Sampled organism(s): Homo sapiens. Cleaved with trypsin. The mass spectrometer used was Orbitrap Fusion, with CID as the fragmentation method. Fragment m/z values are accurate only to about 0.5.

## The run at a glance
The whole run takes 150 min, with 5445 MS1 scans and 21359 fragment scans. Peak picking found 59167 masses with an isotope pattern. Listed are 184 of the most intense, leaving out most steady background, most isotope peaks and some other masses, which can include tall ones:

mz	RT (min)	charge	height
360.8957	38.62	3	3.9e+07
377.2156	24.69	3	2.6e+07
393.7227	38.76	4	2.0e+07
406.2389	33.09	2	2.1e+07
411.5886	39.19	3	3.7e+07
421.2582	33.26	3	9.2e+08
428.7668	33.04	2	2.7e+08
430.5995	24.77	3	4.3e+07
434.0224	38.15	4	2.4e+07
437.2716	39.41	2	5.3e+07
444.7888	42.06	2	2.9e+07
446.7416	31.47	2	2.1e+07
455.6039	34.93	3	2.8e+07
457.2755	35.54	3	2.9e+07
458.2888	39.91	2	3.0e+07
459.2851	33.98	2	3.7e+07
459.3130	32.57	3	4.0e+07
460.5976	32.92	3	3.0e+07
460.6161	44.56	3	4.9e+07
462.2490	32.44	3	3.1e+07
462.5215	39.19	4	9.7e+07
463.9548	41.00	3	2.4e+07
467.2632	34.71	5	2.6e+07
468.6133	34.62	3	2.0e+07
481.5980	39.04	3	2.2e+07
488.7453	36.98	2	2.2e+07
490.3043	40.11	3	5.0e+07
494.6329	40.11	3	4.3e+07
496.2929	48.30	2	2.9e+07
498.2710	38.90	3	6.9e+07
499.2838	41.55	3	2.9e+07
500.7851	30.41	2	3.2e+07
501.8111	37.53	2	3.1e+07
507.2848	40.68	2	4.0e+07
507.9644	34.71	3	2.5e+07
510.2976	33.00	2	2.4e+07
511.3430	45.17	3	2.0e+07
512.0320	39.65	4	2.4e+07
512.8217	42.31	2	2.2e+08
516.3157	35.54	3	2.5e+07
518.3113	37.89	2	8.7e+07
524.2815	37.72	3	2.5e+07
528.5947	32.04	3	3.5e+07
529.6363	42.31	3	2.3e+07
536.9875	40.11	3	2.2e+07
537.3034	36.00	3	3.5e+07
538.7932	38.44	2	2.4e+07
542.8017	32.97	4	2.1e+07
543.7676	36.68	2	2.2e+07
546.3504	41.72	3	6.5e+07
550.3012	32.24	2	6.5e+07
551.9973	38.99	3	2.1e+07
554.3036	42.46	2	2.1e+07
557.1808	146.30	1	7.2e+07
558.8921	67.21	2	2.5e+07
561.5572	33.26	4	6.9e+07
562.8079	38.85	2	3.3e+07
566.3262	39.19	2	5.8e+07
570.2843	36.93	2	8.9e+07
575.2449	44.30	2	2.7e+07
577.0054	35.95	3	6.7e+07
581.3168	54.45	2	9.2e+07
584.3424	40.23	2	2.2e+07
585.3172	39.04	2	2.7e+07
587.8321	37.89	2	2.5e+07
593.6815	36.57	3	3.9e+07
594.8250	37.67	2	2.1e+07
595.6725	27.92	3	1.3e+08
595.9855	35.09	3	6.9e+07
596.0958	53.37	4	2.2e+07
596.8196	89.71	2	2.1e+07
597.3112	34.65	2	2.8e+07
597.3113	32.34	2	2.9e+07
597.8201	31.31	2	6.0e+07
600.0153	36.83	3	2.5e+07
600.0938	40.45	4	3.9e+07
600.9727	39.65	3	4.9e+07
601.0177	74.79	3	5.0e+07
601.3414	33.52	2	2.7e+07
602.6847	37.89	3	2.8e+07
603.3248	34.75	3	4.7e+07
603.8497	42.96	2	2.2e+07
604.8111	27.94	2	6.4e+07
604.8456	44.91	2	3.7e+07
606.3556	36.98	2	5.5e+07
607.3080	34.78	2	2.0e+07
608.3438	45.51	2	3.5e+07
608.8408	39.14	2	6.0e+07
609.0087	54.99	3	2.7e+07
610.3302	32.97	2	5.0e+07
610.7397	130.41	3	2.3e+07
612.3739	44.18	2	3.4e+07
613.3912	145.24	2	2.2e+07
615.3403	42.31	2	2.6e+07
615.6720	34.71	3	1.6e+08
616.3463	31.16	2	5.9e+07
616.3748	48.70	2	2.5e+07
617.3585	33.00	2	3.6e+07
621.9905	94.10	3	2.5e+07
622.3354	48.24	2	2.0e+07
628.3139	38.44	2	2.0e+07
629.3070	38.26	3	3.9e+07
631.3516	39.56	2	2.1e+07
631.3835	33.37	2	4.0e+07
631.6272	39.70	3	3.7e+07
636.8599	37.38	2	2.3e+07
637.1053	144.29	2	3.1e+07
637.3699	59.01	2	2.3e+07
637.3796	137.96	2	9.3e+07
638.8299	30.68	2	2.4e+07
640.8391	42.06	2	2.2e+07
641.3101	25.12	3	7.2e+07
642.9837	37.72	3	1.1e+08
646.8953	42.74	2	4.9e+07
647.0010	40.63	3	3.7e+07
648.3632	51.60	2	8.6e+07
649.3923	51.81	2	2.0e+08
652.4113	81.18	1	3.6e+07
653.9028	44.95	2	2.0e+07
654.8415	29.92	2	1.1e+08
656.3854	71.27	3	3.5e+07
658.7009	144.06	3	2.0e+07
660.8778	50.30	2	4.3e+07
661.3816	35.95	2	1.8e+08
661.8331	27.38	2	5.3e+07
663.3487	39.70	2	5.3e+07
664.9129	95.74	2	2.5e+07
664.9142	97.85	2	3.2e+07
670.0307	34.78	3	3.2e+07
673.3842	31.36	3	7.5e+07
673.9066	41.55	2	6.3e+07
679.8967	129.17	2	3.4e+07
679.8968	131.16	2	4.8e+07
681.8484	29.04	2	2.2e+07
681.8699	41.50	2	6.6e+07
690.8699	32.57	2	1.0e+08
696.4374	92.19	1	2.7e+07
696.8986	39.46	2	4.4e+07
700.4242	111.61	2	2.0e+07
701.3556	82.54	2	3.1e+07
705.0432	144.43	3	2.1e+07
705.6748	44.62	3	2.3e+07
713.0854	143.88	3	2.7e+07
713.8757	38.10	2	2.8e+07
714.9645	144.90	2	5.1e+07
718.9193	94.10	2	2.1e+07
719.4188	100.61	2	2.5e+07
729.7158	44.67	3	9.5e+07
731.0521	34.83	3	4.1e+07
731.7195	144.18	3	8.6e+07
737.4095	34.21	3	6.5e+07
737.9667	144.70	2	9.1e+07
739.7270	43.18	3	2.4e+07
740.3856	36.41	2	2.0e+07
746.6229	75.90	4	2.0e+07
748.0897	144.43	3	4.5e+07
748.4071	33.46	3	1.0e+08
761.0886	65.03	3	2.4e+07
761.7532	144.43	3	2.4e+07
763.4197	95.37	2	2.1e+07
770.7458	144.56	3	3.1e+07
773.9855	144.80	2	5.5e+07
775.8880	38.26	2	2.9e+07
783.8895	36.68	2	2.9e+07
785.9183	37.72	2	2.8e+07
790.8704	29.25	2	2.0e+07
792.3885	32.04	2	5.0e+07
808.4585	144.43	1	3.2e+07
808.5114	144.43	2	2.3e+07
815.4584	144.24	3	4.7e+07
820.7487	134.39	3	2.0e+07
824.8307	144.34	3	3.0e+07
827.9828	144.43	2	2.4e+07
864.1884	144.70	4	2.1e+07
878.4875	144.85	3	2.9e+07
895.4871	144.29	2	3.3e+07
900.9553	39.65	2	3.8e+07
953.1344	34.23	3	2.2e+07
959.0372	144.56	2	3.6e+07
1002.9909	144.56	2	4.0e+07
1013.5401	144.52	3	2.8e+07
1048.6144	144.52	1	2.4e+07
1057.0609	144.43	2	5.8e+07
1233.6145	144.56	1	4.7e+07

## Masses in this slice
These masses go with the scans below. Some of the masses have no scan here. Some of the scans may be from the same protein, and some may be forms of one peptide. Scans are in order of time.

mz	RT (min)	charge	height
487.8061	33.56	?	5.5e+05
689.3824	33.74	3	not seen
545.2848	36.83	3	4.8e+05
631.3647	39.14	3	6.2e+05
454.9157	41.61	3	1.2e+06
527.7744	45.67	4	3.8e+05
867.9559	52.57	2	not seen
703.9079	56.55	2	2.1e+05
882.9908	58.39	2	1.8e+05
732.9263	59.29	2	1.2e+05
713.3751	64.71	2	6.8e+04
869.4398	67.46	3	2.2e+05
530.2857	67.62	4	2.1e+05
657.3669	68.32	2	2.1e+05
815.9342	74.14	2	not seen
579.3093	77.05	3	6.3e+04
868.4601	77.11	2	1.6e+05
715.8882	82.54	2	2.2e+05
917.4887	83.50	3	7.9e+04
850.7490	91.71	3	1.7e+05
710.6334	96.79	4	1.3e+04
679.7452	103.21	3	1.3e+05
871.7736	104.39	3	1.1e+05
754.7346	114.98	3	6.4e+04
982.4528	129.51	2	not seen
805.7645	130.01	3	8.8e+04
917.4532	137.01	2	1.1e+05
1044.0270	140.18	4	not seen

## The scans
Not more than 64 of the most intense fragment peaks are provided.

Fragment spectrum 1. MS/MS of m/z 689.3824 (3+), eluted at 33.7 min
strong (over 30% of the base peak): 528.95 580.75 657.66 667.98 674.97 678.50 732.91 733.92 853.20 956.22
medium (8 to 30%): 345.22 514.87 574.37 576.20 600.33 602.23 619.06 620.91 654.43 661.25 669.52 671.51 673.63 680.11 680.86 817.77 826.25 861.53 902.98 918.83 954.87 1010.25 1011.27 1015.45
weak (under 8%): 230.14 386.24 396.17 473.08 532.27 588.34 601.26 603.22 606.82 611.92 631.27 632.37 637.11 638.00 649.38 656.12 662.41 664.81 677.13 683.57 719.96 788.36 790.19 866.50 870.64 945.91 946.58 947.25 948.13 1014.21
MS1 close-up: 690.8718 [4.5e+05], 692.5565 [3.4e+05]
Peptide call: [TMT6plex]-DQEPK[TMT6plex]PSPEPAAVSR
Probability: 99%
Explained peaks:
345.22,b1
473.08,b2
528.95,b5^2
574.37,a3
600.33,y6
601.26,y6 iso1
602.23,b3
603.22,b3 iso1
620.91,b7^2
669.52,b8^2
732.91,y12^2
817.77,b11^2
826.25,y8
861.53,y14^2
902.98,b13^2
946.58,b14^2
1010.25,y10
1011.27,y10 iso1

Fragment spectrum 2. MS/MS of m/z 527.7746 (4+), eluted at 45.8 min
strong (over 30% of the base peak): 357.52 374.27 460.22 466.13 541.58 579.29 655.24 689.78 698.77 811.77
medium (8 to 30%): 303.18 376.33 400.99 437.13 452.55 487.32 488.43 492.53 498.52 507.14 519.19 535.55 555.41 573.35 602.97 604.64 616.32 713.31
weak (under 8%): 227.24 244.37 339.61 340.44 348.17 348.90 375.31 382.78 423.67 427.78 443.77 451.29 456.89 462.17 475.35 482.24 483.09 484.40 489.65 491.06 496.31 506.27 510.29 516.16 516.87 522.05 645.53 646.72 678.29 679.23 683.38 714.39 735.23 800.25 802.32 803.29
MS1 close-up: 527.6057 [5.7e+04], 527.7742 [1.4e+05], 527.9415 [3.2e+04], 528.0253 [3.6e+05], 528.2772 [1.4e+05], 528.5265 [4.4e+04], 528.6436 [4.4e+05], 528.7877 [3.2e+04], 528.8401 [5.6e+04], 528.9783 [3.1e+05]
Peptide call: [TMT6plex]-RRDEDMLYSPELAQR
Probability: 99%
Explained peaks:
303.18,y2
357.52,y6^2
374.27,y3
375.31,y3 iso1
400.99,y7^2
437.13,b8^3
466.13,b9^3
482.24,y8^2
487.32,y4
488.43,y4 iso1
498.52,b10^3
541.58,b11^3
573.35,b7^2
579.29,b12^3
602.97,b13^3
604.64,y10^2
616.32,y5
655.24,b8^2
698.77,b9^2
713.31,y6
714.39,y6 iso1
811.77,b11^2

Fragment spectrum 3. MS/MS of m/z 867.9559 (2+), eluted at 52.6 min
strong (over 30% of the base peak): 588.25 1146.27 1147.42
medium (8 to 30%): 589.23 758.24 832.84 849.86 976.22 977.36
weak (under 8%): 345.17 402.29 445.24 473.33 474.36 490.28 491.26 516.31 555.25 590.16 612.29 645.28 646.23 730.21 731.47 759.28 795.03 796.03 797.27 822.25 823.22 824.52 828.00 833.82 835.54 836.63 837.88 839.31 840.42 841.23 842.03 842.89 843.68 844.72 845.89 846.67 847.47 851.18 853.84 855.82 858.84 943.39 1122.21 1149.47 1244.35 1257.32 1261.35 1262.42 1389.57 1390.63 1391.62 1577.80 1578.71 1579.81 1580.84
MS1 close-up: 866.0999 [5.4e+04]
Peptide call: [TMT6plex]-NEDNSLEDK[TMT6plex]GR
Probability: 85%
Explained peaks:
445.24,a2
588.25,b3
858.84,parent-H2O^2
1146.27,b8
1147.42,y8
1244.35,y9-H2O
1262.42,y9

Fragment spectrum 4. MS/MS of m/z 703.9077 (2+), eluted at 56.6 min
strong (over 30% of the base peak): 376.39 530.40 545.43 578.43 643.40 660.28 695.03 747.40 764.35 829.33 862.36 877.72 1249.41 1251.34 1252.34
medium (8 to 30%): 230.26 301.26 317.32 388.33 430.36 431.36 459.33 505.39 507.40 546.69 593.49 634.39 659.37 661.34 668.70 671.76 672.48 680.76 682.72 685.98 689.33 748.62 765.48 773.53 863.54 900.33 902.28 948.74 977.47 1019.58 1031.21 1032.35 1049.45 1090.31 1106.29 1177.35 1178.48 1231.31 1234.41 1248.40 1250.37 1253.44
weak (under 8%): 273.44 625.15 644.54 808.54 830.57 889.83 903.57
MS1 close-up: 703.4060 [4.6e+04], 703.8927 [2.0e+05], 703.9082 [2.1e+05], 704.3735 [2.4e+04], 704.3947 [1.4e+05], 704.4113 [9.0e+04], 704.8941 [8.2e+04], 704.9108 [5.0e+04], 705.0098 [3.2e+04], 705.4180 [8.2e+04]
Peptide call: [TMT6plex]-ASAALGEAMK[TMT6plex]
Probability: 99%
Explained peaks:
273.44,a1
301.26,b1
376.39,y1
388.33,b2
431.36,a3
459.33,b3
507.40,y2
530.40,b4
578.43,y3
643.40,b5
644.54,b5 iso1
695.03,parent-H2O^2
764.35,y5
765.48,y5 iso1
829.33,b7
877.72,y6
948.74,y7
1019.58,y8

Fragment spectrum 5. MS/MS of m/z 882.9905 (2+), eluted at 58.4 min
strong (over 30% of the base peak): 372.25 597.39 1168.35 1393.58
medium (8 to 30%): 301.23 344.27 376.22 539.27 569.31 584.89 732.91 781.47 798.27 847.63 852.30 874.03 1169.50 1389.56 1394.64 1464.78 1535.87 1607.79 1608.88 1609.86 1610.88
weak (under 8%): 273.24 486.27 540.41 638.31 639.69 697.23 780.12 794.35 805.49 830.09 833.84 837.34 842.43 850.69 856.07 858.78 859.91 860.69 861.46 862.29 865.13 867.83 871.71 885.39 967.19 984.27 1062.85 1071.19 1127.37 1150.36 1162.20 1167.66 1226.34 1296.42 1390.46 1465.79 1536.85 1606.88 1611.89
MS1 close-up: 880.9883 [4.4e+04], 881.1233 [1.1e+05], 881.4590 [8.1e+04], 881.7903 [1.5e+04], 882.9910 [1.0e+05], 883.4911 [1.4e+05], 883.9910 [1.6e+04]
Peptide call: [TMT6plex]-AAPQPSVSC[Carbamidomethyl]VYK[TMT6plex]
Probability: 99%
Explained peaks:
273.24,a1
301.23,b1
344.27,a2
372.25,b2
376.22,y1
539.27,y2
540.41,y2 iso1
569.31,a4
584.89,y8^2
597.39,b4
638.31,y3
697.23,y10^2
732.91,y11^2
781.47,b6
798.27,y4
874.03,parent-H2O^2
885.39,y5
1127.37,b9
1168.35,y8
1169.50,y8 iso1
1389.56,b11
1390.46,b11 iso1
1393.58,y10
1394.64,y10 iso1
1464.78,y11
1465.79,y11 iso1

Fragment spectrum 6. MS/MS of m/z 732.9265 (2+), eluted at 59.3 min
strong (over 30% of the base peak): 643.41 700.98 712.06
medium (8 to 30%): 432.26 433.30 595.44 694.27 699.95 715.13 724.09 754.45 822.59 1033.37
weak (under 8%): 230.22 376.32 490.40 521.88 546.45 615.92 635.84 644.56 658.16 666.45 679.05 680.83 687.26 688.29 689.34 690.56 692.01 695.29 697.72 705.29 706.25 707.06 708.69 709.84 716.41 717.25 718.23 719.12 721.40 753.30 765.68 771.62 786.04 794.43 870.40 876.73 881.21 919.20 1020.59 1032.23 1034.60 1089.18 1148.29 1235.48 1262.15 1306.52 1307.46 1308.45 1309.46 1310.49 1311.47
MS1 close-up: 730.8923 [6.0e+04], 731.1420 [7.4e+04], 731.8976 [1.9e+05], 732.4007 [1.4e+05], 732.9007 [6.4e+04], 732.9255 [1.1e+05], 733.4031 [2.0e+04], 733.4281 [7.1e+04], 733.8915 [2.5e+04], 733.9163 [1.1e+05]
Peptide call: [TMT6plex]-SDYVQPLGK[TMT6plex]
Probability: 99%
Explained peaks:
376.32,y1
432.26,b2
546.45,y3
595.44,b3
643.41,y4
644.56,y4 iso1
666.45,a4
694.27,b4
695.29,b4 iso1
724.09,parent-H2O^2
754.45,y5-NH3
771.62,y5
794.43,a5
822.59,b5
1033.37,y7

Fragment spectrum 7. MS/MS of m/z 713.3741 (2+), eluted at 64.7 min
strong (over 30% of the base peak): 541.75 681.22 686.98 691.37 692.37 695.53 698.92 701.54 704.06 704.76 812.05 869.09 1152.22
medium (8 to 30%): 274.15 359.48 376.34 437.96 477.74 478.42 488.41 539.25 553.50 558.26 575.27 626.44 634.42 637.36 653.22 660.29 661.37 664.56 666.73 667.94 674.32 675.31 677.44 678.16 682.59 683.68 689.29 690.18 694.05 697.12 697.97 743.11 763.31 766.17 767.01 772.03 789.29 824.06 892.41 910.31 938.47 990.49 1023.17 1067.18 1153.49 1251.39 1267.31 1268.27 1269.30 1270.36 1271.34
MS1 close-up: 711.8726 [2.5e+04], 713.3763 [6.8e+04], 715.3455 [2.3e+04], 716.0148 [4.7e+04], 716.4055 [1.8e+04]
Peptide call: [TMT6plex]-EESFTSLEVR
Probability: 99%
Explained peaks:
274.15,y2
488.41,b2
575.27,b3
704.76,parent-H2O^2
892.41,b6-H2O
910.31,b6
938.47,y8

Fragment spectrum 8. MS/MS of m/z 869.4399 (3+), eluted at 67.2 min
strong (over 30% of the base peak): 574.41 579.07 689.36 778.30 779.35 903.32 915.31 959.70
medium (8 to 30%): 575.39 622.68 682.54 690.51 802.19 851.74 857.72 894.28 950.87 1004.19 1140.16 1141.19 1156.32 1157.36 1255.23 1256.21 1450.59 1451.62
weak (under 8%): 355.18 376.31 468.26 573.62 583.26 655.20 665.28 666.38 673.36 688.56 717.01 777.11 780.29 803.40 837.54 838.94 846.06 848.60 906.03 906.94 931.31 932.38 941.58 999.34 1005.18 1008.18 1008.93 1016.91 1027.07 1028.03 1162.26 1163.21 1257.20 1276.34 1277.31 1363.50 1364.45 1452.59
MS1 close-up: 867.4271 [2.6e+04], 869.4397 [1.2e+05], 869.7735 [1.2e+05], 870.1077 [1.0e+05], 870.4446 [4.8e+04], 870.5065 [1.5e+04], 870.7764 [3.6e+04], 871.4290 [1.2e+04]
Peptide call: [TMT6plex]-SSC[Carbamidomethyl]TLPEGTNSSPQEIDPTK[TMT6plex]
Probability: 99%
Explained peaks:
574.41,y3
575.39,y3 iso1
579.07,y8^2
622.68,y9^2
665.28,b4
673.36,b11-H2O^2
682.54,b11^2
689.36,y4
690.51,y4 iso1
778.30,b5
779.35,b5 iso1
802.19,y13^2 or y5
894.28,b15-H2O^2 or b15-NH3^2
903.32,b15^2
915.31,y15^2
931.31,y6
932.38,y6 iso1
950.87,b16-H2O^2 or b16-NH3^2
959.70,b16^2
1004.19,b7
1005.18,b7 iso1
1016.91,b17^2
1156.32,y8
1157.36,y8 iso1
1276.34,b10
1363.50,b11
1364.45,b11 iso1
1450.59,b12
1451.62,b12 iso1

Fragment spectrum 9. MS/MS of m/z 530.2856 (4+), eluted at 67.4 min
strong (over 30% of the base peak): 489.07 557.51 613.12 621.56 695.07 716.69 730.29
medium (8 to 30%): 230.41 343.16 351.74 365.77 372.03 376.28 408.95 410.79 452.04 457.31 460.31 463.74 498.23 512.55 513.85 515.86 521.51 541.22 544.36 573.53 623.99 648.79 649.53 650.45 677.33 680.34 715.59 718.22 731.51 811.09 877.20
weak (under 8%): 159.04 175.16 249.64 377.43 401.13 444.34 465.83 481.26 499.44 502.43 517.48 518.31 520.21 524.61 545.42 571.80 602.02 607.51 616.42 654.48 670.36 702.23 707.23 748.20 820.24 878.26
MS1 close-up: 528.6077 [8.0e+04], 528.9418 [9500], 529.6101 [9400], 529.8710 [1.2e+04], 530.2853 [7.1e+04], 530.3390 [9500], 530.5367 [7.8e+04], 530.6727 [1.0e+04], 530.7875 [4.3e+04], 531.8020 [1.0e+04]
Peptide call: [TMT6plex]-LNSWFQHRPPGAPPER
Probability: 99%
Explained peaks:
159.04,immonium W
175.16,y1
249.64,y4^2
343.16,b1
372.03,y10^3
401.13,y3
410.79,y8^2
457.31,b2
463.74,y12^3
481.26,y4-NH3
489.07,y9^2
498.23,y4
541.22,b12^3
544.36,b3
545.42,b3 iso1
557.51,y10^2
571.80,b7^2
573.53,b13^3
621.56,y11^2
648.79,b15^3
695.07,y12^2
730.29,b4
811.09,b12^2

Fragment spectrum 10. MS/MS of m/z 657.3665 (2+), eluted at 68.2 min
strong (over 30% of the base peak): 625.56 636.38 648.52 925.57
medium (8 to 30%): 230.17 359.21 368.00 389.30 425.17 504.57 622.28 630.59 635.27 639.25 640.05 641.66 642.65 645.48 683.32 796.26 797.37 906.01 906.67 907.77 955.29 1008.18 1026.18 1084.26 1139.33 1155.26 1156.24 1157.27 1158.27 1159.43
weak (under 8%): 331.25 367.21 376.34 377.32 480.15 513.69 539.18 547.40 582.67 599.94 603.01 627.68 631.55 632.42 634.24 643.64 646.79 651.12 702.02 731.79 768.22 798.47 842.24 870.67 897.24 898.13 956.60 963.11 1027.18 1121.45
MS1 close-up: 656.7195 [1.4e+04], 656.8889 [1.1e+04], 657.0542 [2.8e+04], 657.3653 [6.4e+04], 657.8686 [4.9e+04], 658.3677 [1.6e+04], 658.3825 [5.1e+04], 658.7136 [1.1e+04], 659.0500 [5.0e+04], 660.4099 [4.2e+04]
Peptide call: [Acetyl]-MGGDLVLGLGALR
Probability: 20%
Alternatives: [TMT6plex]-HGDRFIPSR, 10%
Another sequence also explains some of the peaks.
Explained peaks (best match):
359.21,y3
513.69,y10^2
648.52,parent-H2O^2
955.29,b10
1008.18,b11-H2O
1026.18,b11 or y10
1121.45,b12-H2O
1139.33,b12

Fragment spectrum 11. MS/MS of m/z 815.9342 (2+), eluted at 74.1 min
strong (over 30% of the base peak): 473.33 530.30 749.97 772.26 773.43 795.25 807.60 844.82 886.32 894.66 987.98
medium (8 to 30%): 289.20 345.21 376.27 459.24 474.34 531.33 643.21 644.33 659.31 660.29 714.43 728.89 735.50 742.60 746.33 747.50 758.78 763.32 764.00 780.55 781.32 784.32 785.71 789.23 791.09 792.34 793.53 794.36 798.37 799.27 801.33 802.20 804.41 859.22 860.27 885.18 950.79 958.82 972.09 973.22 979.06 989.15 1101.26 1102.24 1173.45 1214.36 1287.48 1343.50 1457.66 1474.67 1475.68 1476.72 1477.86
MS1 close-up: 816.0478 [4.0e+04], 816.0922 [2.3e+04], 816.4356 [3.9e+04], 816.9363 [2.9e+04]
Peptide call: [TMT6plex]-DNALELSQLENR
Probability: 99%
Explained peaks:
289.20,y2
345.21,b1
459.24,b2
530.30,b3
643.21,b4
659.31,y5
660.29,y5 iso1
746.33,y6
772.26,b5
859.22,y7

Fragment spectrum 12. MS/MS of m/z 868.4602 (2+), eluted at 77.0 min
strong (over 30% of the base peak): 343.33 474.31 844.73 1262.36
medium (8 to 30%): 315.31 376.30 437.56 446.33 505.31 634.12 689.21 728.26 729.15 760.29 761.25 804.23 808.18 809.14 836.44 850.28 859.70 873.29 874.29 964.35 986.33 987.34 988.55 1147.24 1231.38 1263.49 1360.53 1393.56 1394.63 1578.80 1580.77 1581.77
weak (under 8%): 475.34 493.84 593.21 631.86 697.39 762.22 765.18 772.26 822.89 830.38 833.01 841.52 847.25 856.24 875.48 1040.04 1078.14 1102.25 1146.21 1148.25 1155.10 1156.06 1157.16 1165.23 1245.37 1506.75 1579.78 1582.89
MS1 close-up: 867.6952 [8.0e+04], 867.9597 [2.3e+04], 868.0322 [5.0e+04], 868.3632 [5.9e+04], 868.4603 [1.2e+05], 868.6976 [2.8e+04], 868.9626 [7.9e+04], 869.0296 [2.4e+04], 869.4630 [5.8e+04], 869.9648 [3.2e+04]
Peptide call: [TMT6plex]-LMPSNC[Carbamidomethyl]GLEEK[TMT6plex]
Probability: 99%
Explained peaks:
315.31,a1
343.33,b1
376.30,y1
446.33,a2
474.31,b2
475.34,b2 iso1
505.31,y2
631.86,y9^2
634.12,y3
697.39,y10^2
772.26,b5
804.23,y5
859.70,parent-H2O^2
964.35,y6
1231.38,b9
1245.37,y9-NH3
1262.36,y9
1263.49,y9 iso1
1360.53,b10
1393.56,y10
1394.63,y10 iso1

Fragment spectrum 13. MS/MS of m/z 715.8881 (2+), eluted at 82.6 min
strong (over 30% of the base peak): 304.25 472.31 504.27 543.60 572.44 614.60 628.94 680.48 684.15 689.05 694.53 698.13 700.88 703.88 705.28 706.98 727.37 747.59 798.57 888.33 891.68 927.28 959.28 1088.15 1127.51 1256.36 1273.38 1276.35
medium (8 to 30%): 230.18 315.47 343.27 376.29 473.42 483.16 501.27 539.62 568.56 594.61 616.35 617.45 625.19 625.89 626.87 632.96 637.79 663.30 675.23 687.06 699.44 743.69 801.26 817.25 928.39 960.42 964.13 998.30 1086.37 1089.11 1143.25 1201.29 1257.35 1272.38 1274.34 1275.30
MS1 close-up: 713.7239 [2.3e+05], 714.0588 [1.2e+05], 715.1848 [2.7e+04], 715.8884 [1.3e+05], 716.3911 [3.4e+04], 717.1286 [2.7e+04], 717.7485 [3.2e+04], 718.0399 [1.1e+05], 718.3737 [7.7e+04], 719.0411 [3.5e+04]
Peptide call: [TMT6plex]-LEAAIAEAEER
Probability: 99%
Explained peaks:
304.25,y2
343.27,b1
472.31,b2
473.42,b2 iso1
504.27,y4
699.44,a5
706.98,parent-H2O^2
727.37,b5
798.57,b6
817.25,y7
888.33,y8
959.28,y9
960.42,y9 iso1
1127.51,b9

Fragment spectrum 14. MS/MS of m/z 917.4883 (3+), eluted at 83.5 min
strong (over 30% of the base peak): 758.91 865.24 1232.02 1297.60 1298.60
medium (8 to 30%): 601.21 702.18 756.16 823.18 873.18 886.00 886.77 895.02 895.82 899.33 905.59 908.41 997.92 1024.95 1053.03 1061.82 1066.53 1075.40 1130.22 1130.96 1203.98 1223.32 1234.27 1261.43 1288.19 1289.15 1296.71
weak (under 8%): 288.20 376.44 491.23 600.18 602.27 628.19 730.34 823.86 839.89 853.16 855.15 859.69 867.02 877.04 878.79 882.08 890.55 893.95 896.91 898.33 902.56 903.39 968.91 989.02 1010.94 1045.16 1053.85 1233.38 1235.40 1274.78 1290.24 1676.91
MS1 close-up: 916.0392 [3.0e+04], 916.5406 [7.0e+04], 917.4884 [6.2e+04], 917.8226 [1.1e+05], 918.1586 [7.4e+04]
Peptide call: [TMT6plex]-NFHQYSVEGGK[TMT6plex]ETLTPSELR
Probability: 99%
Explained peaks:
288.20,y2
491.23,b2
601.21,y5
602.27,y5 iso1
628.19,b3
702.18,y10^2 or y6
730.34,y11^2
756.16,b4
758.91,y12^2
873.18,y14^2
902.56,b5-NH3
989.02,y16-H2O^2
997.92,y16^2
1024.95,b14^2
1053.03,y17-H2O^2
1061.82,y17^2
1066.53,b15-H2O^2
1075.40,b15^2
1130.96,y18^2
1203.98,y19^2
1223.32,b18-H2O^2
1232.02,b18^2

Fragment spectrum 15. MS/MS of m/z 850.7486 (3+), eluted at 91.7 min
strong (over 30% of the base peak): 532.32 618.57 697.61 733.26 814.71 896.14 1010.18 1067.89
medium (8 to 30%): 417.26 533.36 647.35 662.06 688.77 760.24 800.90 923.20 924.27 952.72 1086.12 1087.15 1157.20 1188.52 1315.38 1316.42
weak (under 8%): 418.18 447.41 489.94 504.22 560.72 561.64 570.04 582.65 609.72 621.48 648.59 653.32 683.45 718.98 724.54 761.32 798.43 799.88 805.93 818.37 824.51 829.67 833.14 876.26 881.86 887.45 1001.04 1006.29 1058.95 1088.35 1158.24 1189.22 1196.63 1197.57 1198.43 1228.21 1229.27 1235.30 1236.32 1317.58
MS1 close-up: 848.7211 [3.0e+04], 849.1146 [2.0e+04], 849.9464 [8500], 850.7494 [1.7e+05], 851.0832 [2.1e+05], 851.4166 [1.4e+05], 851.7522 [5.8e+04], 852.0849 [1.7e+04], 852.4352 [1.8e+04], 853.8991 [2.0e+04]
Peptide call: [TMT6plex]-SREYQLNDSAAYYLN[Deamidated]DLER
Probability: 99%
Explained peaks:
417.26,y3
418.18,y3 iso1
532.32,y4
533.36,y4 iso1
560.72,b7^2
618.57,b8^2
647.35,y5
662.06,b9^2
688.77,b10-NH3^2 or b10-H2O^2
697.61,b10^2
733.26,b11^2
760.24,y6
761.32,y6 iso1
814.71,b12^2
876.26,b5-NH3
896.14,b13^2
923.20,y7
924.27,y7 iso1
952.72,b14^2
1006.29,b6
1010.18,b15^2
1067.89,b16^2
1086.12,y8
1087.15,y8 iso1
1157.20,y9
1158.24,y9 iso1
1188.52,b18^2
1315.38,y11
1316.42,y11 iso1

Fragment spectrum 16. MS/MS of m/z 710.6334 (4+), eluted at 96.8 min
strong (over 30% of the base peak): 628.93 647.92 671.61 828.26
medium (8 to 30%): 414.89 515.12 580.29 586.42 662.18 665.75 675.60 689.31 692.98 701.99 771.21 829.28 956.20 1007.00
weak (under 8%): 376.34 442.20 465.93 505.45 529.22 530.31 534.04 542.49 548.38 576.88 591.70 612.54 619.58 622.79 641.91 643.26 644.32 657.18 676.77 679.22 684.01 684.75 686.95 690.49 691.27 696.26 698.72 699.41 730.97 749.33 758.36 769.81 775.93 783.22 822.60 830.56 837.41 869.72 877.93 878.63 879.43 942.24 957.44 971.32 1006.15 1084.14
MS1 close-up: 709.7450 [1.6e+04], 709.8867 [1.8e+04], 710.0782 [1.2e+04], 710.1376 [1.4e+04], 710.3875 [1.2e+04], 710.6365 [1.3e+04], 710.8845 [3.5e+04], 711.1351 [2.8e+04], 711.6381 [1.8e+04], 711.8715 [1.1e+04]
Peptide call: [TMT6plex]-LGDQHADK[TMT6plex]AFTIQGAPSDSGPLR
Probability: 99%
Explained peaks:
414.89,y8^2
442.20,y4
515.12,b3
529.22,y5
628.93,b13^3
643.26,b4
644.32,y6
647.92,b14^3
662.18,b8^2
671.61,b15^3
771.21,b18^3 or b10^2
828.26,y8
829.28,y8 iso1
956.20,y10
1007.00,b15^2

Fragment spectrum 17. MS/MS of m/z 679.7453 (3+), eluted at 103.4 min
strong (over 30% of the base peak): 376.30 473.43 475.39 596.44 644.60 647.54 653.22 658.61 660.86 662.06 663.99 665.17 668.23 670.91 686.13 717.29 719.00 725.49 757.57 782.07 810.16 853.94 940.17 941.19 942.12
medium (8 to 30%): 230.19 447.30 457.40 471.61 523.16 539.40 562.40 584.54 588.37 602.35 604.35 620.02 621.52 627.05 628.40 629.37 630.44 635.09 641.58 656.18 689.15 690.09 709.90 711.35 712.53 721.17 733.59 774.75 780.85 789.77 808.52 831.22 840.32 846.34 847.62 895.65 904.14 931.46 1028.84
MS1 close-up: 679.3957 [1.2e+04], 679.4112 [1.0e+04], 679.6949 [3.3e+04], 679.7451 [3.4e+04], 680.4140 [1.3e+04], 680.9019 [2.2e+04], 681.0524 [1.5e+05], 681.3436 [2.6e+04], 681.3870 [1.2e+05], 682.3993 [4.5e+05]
Peptide call: [TMT6plex]-TAAEN[Deamidated]EFVVLK[TMT6plex]K[TMT6plex]
Probability: 90%
Explained peaks:
376.30,y1
473.43,b3 or y4^2
523.16,y5^2
596.44,y6^2 or b9^2
602.35,b4
653.22,b10^2
660.86,y7^2
717.29,b5
733.59,y2
846.34,b6
853.94,y11^2

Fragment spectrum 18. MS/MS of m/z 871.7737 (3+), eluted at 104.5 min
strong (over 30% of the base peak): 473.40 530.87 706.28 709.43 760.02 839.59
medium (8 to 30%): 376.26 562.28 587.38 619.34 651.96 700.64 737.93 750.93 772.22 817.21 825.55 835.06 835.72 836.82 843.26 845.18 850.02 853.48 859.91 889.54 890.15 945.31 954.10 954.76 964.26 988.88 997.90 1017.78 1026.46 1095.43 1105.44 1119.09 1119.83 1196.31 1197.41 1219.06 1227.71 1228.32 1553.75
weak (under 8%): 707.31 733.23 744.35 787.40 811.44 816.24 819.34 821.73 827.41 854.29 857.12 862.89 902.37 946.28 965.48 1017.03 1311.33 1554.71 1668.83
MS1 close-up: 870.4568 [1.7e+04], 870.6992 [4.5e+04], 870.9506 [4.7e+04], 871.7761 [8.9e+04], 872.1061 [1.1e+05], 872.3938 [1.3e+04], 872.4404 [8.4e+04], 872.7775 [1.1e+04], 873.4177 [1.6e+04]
Peptide call: [TMT6plex]-NK[TMT6plex]EDDIEDTMEESGWK[TMT6plex]
Probability: 99%
Explained peaks:
376.26,y1
473.40,b4^2
530.87,b5^2
562.28,y2
587.38,b6^2
619.34,y3
651.96,b7^2
706.28,y4
707.31,y4 iso1
709.43,b8^2
750.93,b9-H2O^2
760.02,b9^2
816.24,b10-H2O^2
825.55,b10^2
835.06,y12^2
890.15,b11^2
945.31,b4 or b12-H2O^2
954.76,b12^2
964.26,y6
988.88,b13-H2O^2
997.90,b13^2
1026.46,b14^2
1095.43,y7
1119.83,b15^2
1196.31,y8
1197.41,y8 iso1
1311.33,y9
1553.75,y11
1554.71,y11 iso1
1668.83,y12

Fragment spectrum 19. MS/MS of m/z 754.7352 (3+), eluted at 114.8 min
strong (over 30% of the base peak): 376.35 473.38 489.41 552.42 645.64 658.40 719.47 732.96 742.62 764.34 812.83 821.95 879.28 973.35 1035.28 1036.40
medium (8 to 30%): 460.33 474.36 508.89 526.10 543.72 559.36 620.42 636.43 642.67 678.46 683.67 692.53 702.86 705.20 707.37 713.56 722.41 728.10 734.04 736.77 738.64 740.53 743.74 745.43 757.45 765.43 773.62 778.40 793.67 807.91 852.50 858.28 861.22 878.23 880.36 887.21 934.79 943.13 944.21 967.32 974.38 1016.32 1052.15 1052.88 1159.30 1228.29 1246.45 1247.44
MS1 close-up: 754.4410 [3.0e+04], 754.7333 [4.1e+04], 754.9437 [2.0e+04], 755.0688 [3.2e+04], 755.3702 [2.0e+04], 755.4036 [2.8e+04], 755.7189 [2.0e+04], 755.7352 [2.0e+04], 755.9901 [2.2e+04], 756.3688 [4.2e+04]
Peptide call: [TMT6plex]-VMVVVTDGESHDGSMLK[TMT6plex]
Probability: 99%
Explained peaks:
376.35,y1
460.33,b2
489.41,y2
508.89,y7^2
552.42,y8^2
559.36,b3
620.42,y3
645.64,y10^2 or y16^3
658.40,b4
692.53,b11^2
702.86,y11^2
707.37,y4
757.45,b5
764.34,y5
765.43,y5 iso1
778.40,b13^2
812.83,b14-H2O^2
821.95,b14^2
852.50,y14^2
858.28,b6
879.28,y6
880.36,y6 iso1
887.21,b15^2
944.21,b16^2
967.32,y16^2
973.35,b7
974.38,b7 iso1
1016.32,y7
1246.45,b10
1247.44,b10 iso1

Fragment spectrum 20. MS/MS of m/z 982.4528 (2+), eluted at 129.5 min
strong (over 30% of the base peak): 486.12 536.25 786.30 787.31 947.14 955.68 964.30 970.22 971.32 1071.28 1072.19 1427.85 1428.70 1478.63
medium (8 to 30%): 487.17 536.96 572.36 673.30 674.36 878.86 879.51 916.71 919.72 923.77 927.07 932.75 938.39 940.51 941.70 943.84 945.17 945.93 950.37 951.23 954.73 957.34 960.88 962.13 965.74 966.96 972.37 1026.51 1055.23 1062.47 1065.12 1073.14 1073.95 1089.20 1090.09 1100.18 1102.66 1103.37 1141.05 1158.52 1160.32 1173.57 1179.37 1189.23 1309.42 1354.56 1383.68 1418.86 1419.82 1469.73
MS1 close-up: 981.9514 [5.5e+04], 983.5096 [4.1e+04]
Peptide call: no reliable match

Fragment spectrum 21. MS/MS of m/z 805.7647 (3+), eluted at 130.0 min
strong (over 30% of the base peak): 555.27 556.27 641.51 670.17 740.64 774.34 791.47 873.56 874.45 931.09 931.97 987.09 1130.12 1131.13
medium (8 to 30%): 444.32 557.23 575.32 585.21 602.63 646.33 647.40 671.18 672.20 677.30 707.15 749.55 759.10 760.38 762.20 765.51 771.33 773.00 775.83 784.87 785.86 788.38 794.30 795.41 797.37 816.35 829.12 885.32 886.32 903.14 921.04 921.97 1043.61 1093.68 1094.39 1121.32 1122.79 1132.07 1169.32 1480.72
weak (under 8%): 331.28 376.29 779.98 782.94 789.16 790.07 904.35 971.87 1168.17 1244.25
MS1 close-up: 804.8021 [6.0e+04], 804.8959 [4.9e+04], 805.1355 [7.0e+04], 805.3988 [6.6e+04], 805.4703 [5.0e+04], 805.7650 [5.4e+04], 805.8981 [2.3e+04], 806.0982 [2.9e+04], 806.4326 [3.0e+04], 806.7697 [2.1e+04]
Peptide call: [TMT6plex]-TLMALGSVAVTK[TMT6plex]DDGC[Carbamidomethyl]YR
Probability: 98%
Explained peaks:
331.28,b1
444.32,b2
555.27,y4
556.27,y4 iso1
575.32,b3
646.33,b4
647.40,b4 iso1
670.17,y5
707.15,y10^2
788.38,a6
791.47,y12-H2O^2
816.35,b6 or b12^2
829.12,y13^2
873.56,b13^2
885.32,y14^2 or b7-H2O
921.04,y15^2
921.97,b14-H2O^2
931.09,b14^2
1121.32,b17^2

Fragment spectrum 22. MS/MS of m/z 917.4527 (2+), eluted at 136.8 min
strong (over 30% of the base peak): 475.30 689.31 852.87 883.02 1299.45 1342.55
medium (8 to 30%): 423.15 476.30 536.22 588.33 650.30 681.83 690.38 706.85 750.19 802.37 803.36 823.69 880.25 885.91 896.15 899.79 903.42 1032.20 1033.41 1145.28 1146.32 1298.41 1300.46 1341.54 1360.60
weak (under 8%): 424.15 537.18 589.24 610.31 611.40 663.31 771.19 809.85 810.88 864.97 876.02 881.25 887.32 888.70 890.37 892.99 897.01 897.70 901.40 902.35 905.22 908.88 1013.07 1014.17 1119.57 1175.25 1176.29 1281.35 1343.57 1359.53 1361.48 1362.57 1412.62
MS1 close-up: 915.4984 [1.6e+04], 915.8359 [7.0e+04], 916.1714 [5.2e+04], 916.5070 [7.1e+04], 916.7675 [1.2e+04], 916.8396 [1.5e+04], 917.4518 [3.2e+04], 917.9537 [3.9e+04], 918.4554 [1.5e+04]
Peptide call: [TMT6plex]-ELDAYNPNTPEWR
Probability: 65%
Explained peaks:
681.83,y11^2
802.37,y6
1146.32,b8

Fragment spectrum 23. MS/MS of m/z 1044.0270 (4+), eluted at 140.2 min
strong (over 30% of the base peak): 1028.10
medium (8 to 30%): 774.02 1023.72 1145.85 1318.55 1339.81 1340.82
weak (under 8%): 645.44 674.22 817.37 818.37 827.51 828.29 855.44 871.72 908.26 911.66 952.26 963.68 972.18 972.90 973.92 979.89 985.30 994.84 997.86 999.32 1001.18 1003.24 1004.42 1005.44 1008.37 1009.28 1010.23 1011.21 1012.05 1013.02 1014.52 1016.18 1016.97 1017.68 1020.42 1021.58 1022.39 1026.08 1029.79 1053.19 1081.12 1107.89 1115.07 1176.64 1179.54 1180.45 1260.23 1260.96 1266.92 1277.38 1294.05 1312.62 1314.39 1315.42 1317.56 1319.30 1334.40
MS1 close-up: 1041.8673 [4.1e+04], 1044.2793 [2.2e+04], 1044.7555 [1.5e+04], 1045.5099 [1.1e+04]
Peptide call: [TMT6plex]-DLTDEEK[TMT6plex]QEYLNEYEAEK[TMT6plex]IEYNESM[Oxidation]K[TMT6plex]
Probability: 99%
Explained peaks:
674.22,b4
774.02,b9^2
1145.85,b22^3

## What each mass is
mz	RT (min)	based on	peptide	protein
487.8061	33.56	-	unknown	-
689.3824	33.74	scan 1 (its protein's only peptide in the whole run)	[TMT6plex]-DQEPK[TMT6plex]PSPEPAAVSR	ZNF703 (rests on one peptide)
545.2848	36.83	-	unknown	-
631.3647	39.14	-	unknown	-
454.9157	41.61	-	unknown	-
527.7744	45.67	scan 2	[TMT6plex]-RRDEDMLYSPELAQR	WBP11
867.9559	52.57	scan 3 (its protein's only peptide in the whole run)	[TMT6plex]-NEDNSLEDK[TMT6plex]GR	MGA (rests on one peptide)
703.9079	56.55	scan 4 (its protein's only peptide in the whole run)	[TMT6plex]-ASAALGEAMK[TMT6plex]	TTC28 (rests on one peptide)
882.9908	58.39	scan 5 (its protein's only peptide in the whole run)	[TMT6plex]-AAPQPSVSC[Carbamidomethyl]VYK[TMT6plex]	GGCX (rests on one peptide)
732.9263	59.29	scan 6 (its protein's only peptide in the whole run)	[TMT6plex]-SDYVQPLGK[TMT6plex]	LANCL3 (rests on one peptide)
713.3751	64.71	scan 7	[TMT6plex]-EESFTSLEVR	ATRX
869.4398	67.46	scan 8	[TMT6plex]-SSC[Carbamidomethyl]TLPEGTNSSPQEIDPTK[TMT6plex]	TM9SF4
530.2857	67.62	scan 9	[TMT6plex]-LNSWFQHRPPGAPPER	MOGS
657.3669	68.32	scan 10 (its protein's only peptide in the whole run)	[Acetyl]-MGGDLVLGLGALR (only a guess)	KCNN4, if the peptide is right (rests on one peptide)
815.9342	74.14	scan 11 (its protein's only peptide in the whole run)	[TMT6plex]-DNALELSQLENR	ANGPTL2 (rests on one peptide)
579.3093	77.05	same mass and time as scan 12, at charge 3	[TMT6plex]-LMPSNC[Carbamidomethyl]GLEEK[TMT6plex]	S100A14
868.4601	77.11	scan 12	[TMT6plex]-LMPSNC[Carbamidomethyl]GLEEK[TMT6plex]	S100A14
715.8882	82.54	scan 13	[TMT6plex]-LEAAIAEAEER	KRT7 (or a close relative)
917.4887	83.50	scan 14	[TMT6plex]-NFHQYSVEGGK[TMT6plex]ETLTPSELR	S100A14
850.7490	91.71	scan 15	[TMT6plex]-SREYQLNDSAAYYLN[Deamidated]DLER	GNAI2
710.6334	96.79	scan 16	[TMT6plex]-LGDQHADK[TMT6plex]AFTIQGAPSDSGPLR	AMPH
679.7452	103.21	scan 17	[TMT6plex]-TAAEN[Deamidated]EFVVLK[TMT6plex]K[TMT6plex]	KRT7 (or a close relative)
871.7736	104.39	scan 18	[TMT6plex]-NK[TMT6plex]EDDIEDTMEESGWK[TMT6plex]	TM9SF4
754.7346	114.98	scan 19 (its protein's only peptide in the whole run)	[TMT6plex]-VMVVVTDGESHDGSMLK[TMT6plex]	ITGA2 (rests on one peptide)
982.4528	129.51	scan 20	unknown	-
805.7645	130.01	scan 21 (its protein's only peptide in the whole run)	[TMT6plex]-TLMALGSVAVTK[TMT6plex]DDGC[Carbamidomethyl]YR	TAGLN3 (rests on one peptide)
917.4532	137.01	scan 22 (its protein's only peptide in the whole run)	[TMT6plex]-ELDAYNPNTPEWR (uncertain)	SORCS2, if the peptide is right (rests on one peptide)
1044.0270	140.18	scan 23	[TMT6plex]-DLTDEEK[TMT6plex]QEYLNEYEAEK[TMT6plex]IEYNESM[Oxidation]K[TMT6plex]	SMARCE1

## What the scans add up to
- Scans 8 and 18: 2 peptides of Transmembrane 9 superfamily member 4 (TM9SF4, Q92544). These scans cover residues 225-244 and 313-328 of its 642 residues.
- Scans 12 and 14: 2 peptides of Protein S100-A14 (S100A14, Q9HCY8). These scans cover residues 28-47 and 57-67 of its 104 residues.
- Scans 13 and 17: 2 peptides of Keratin, type II cytoskeletal 7 (KRT7, P08729). These scans cover residues 188-199 and 332-342 of its 469 residues. 1 of the peptides could also come from a close relative.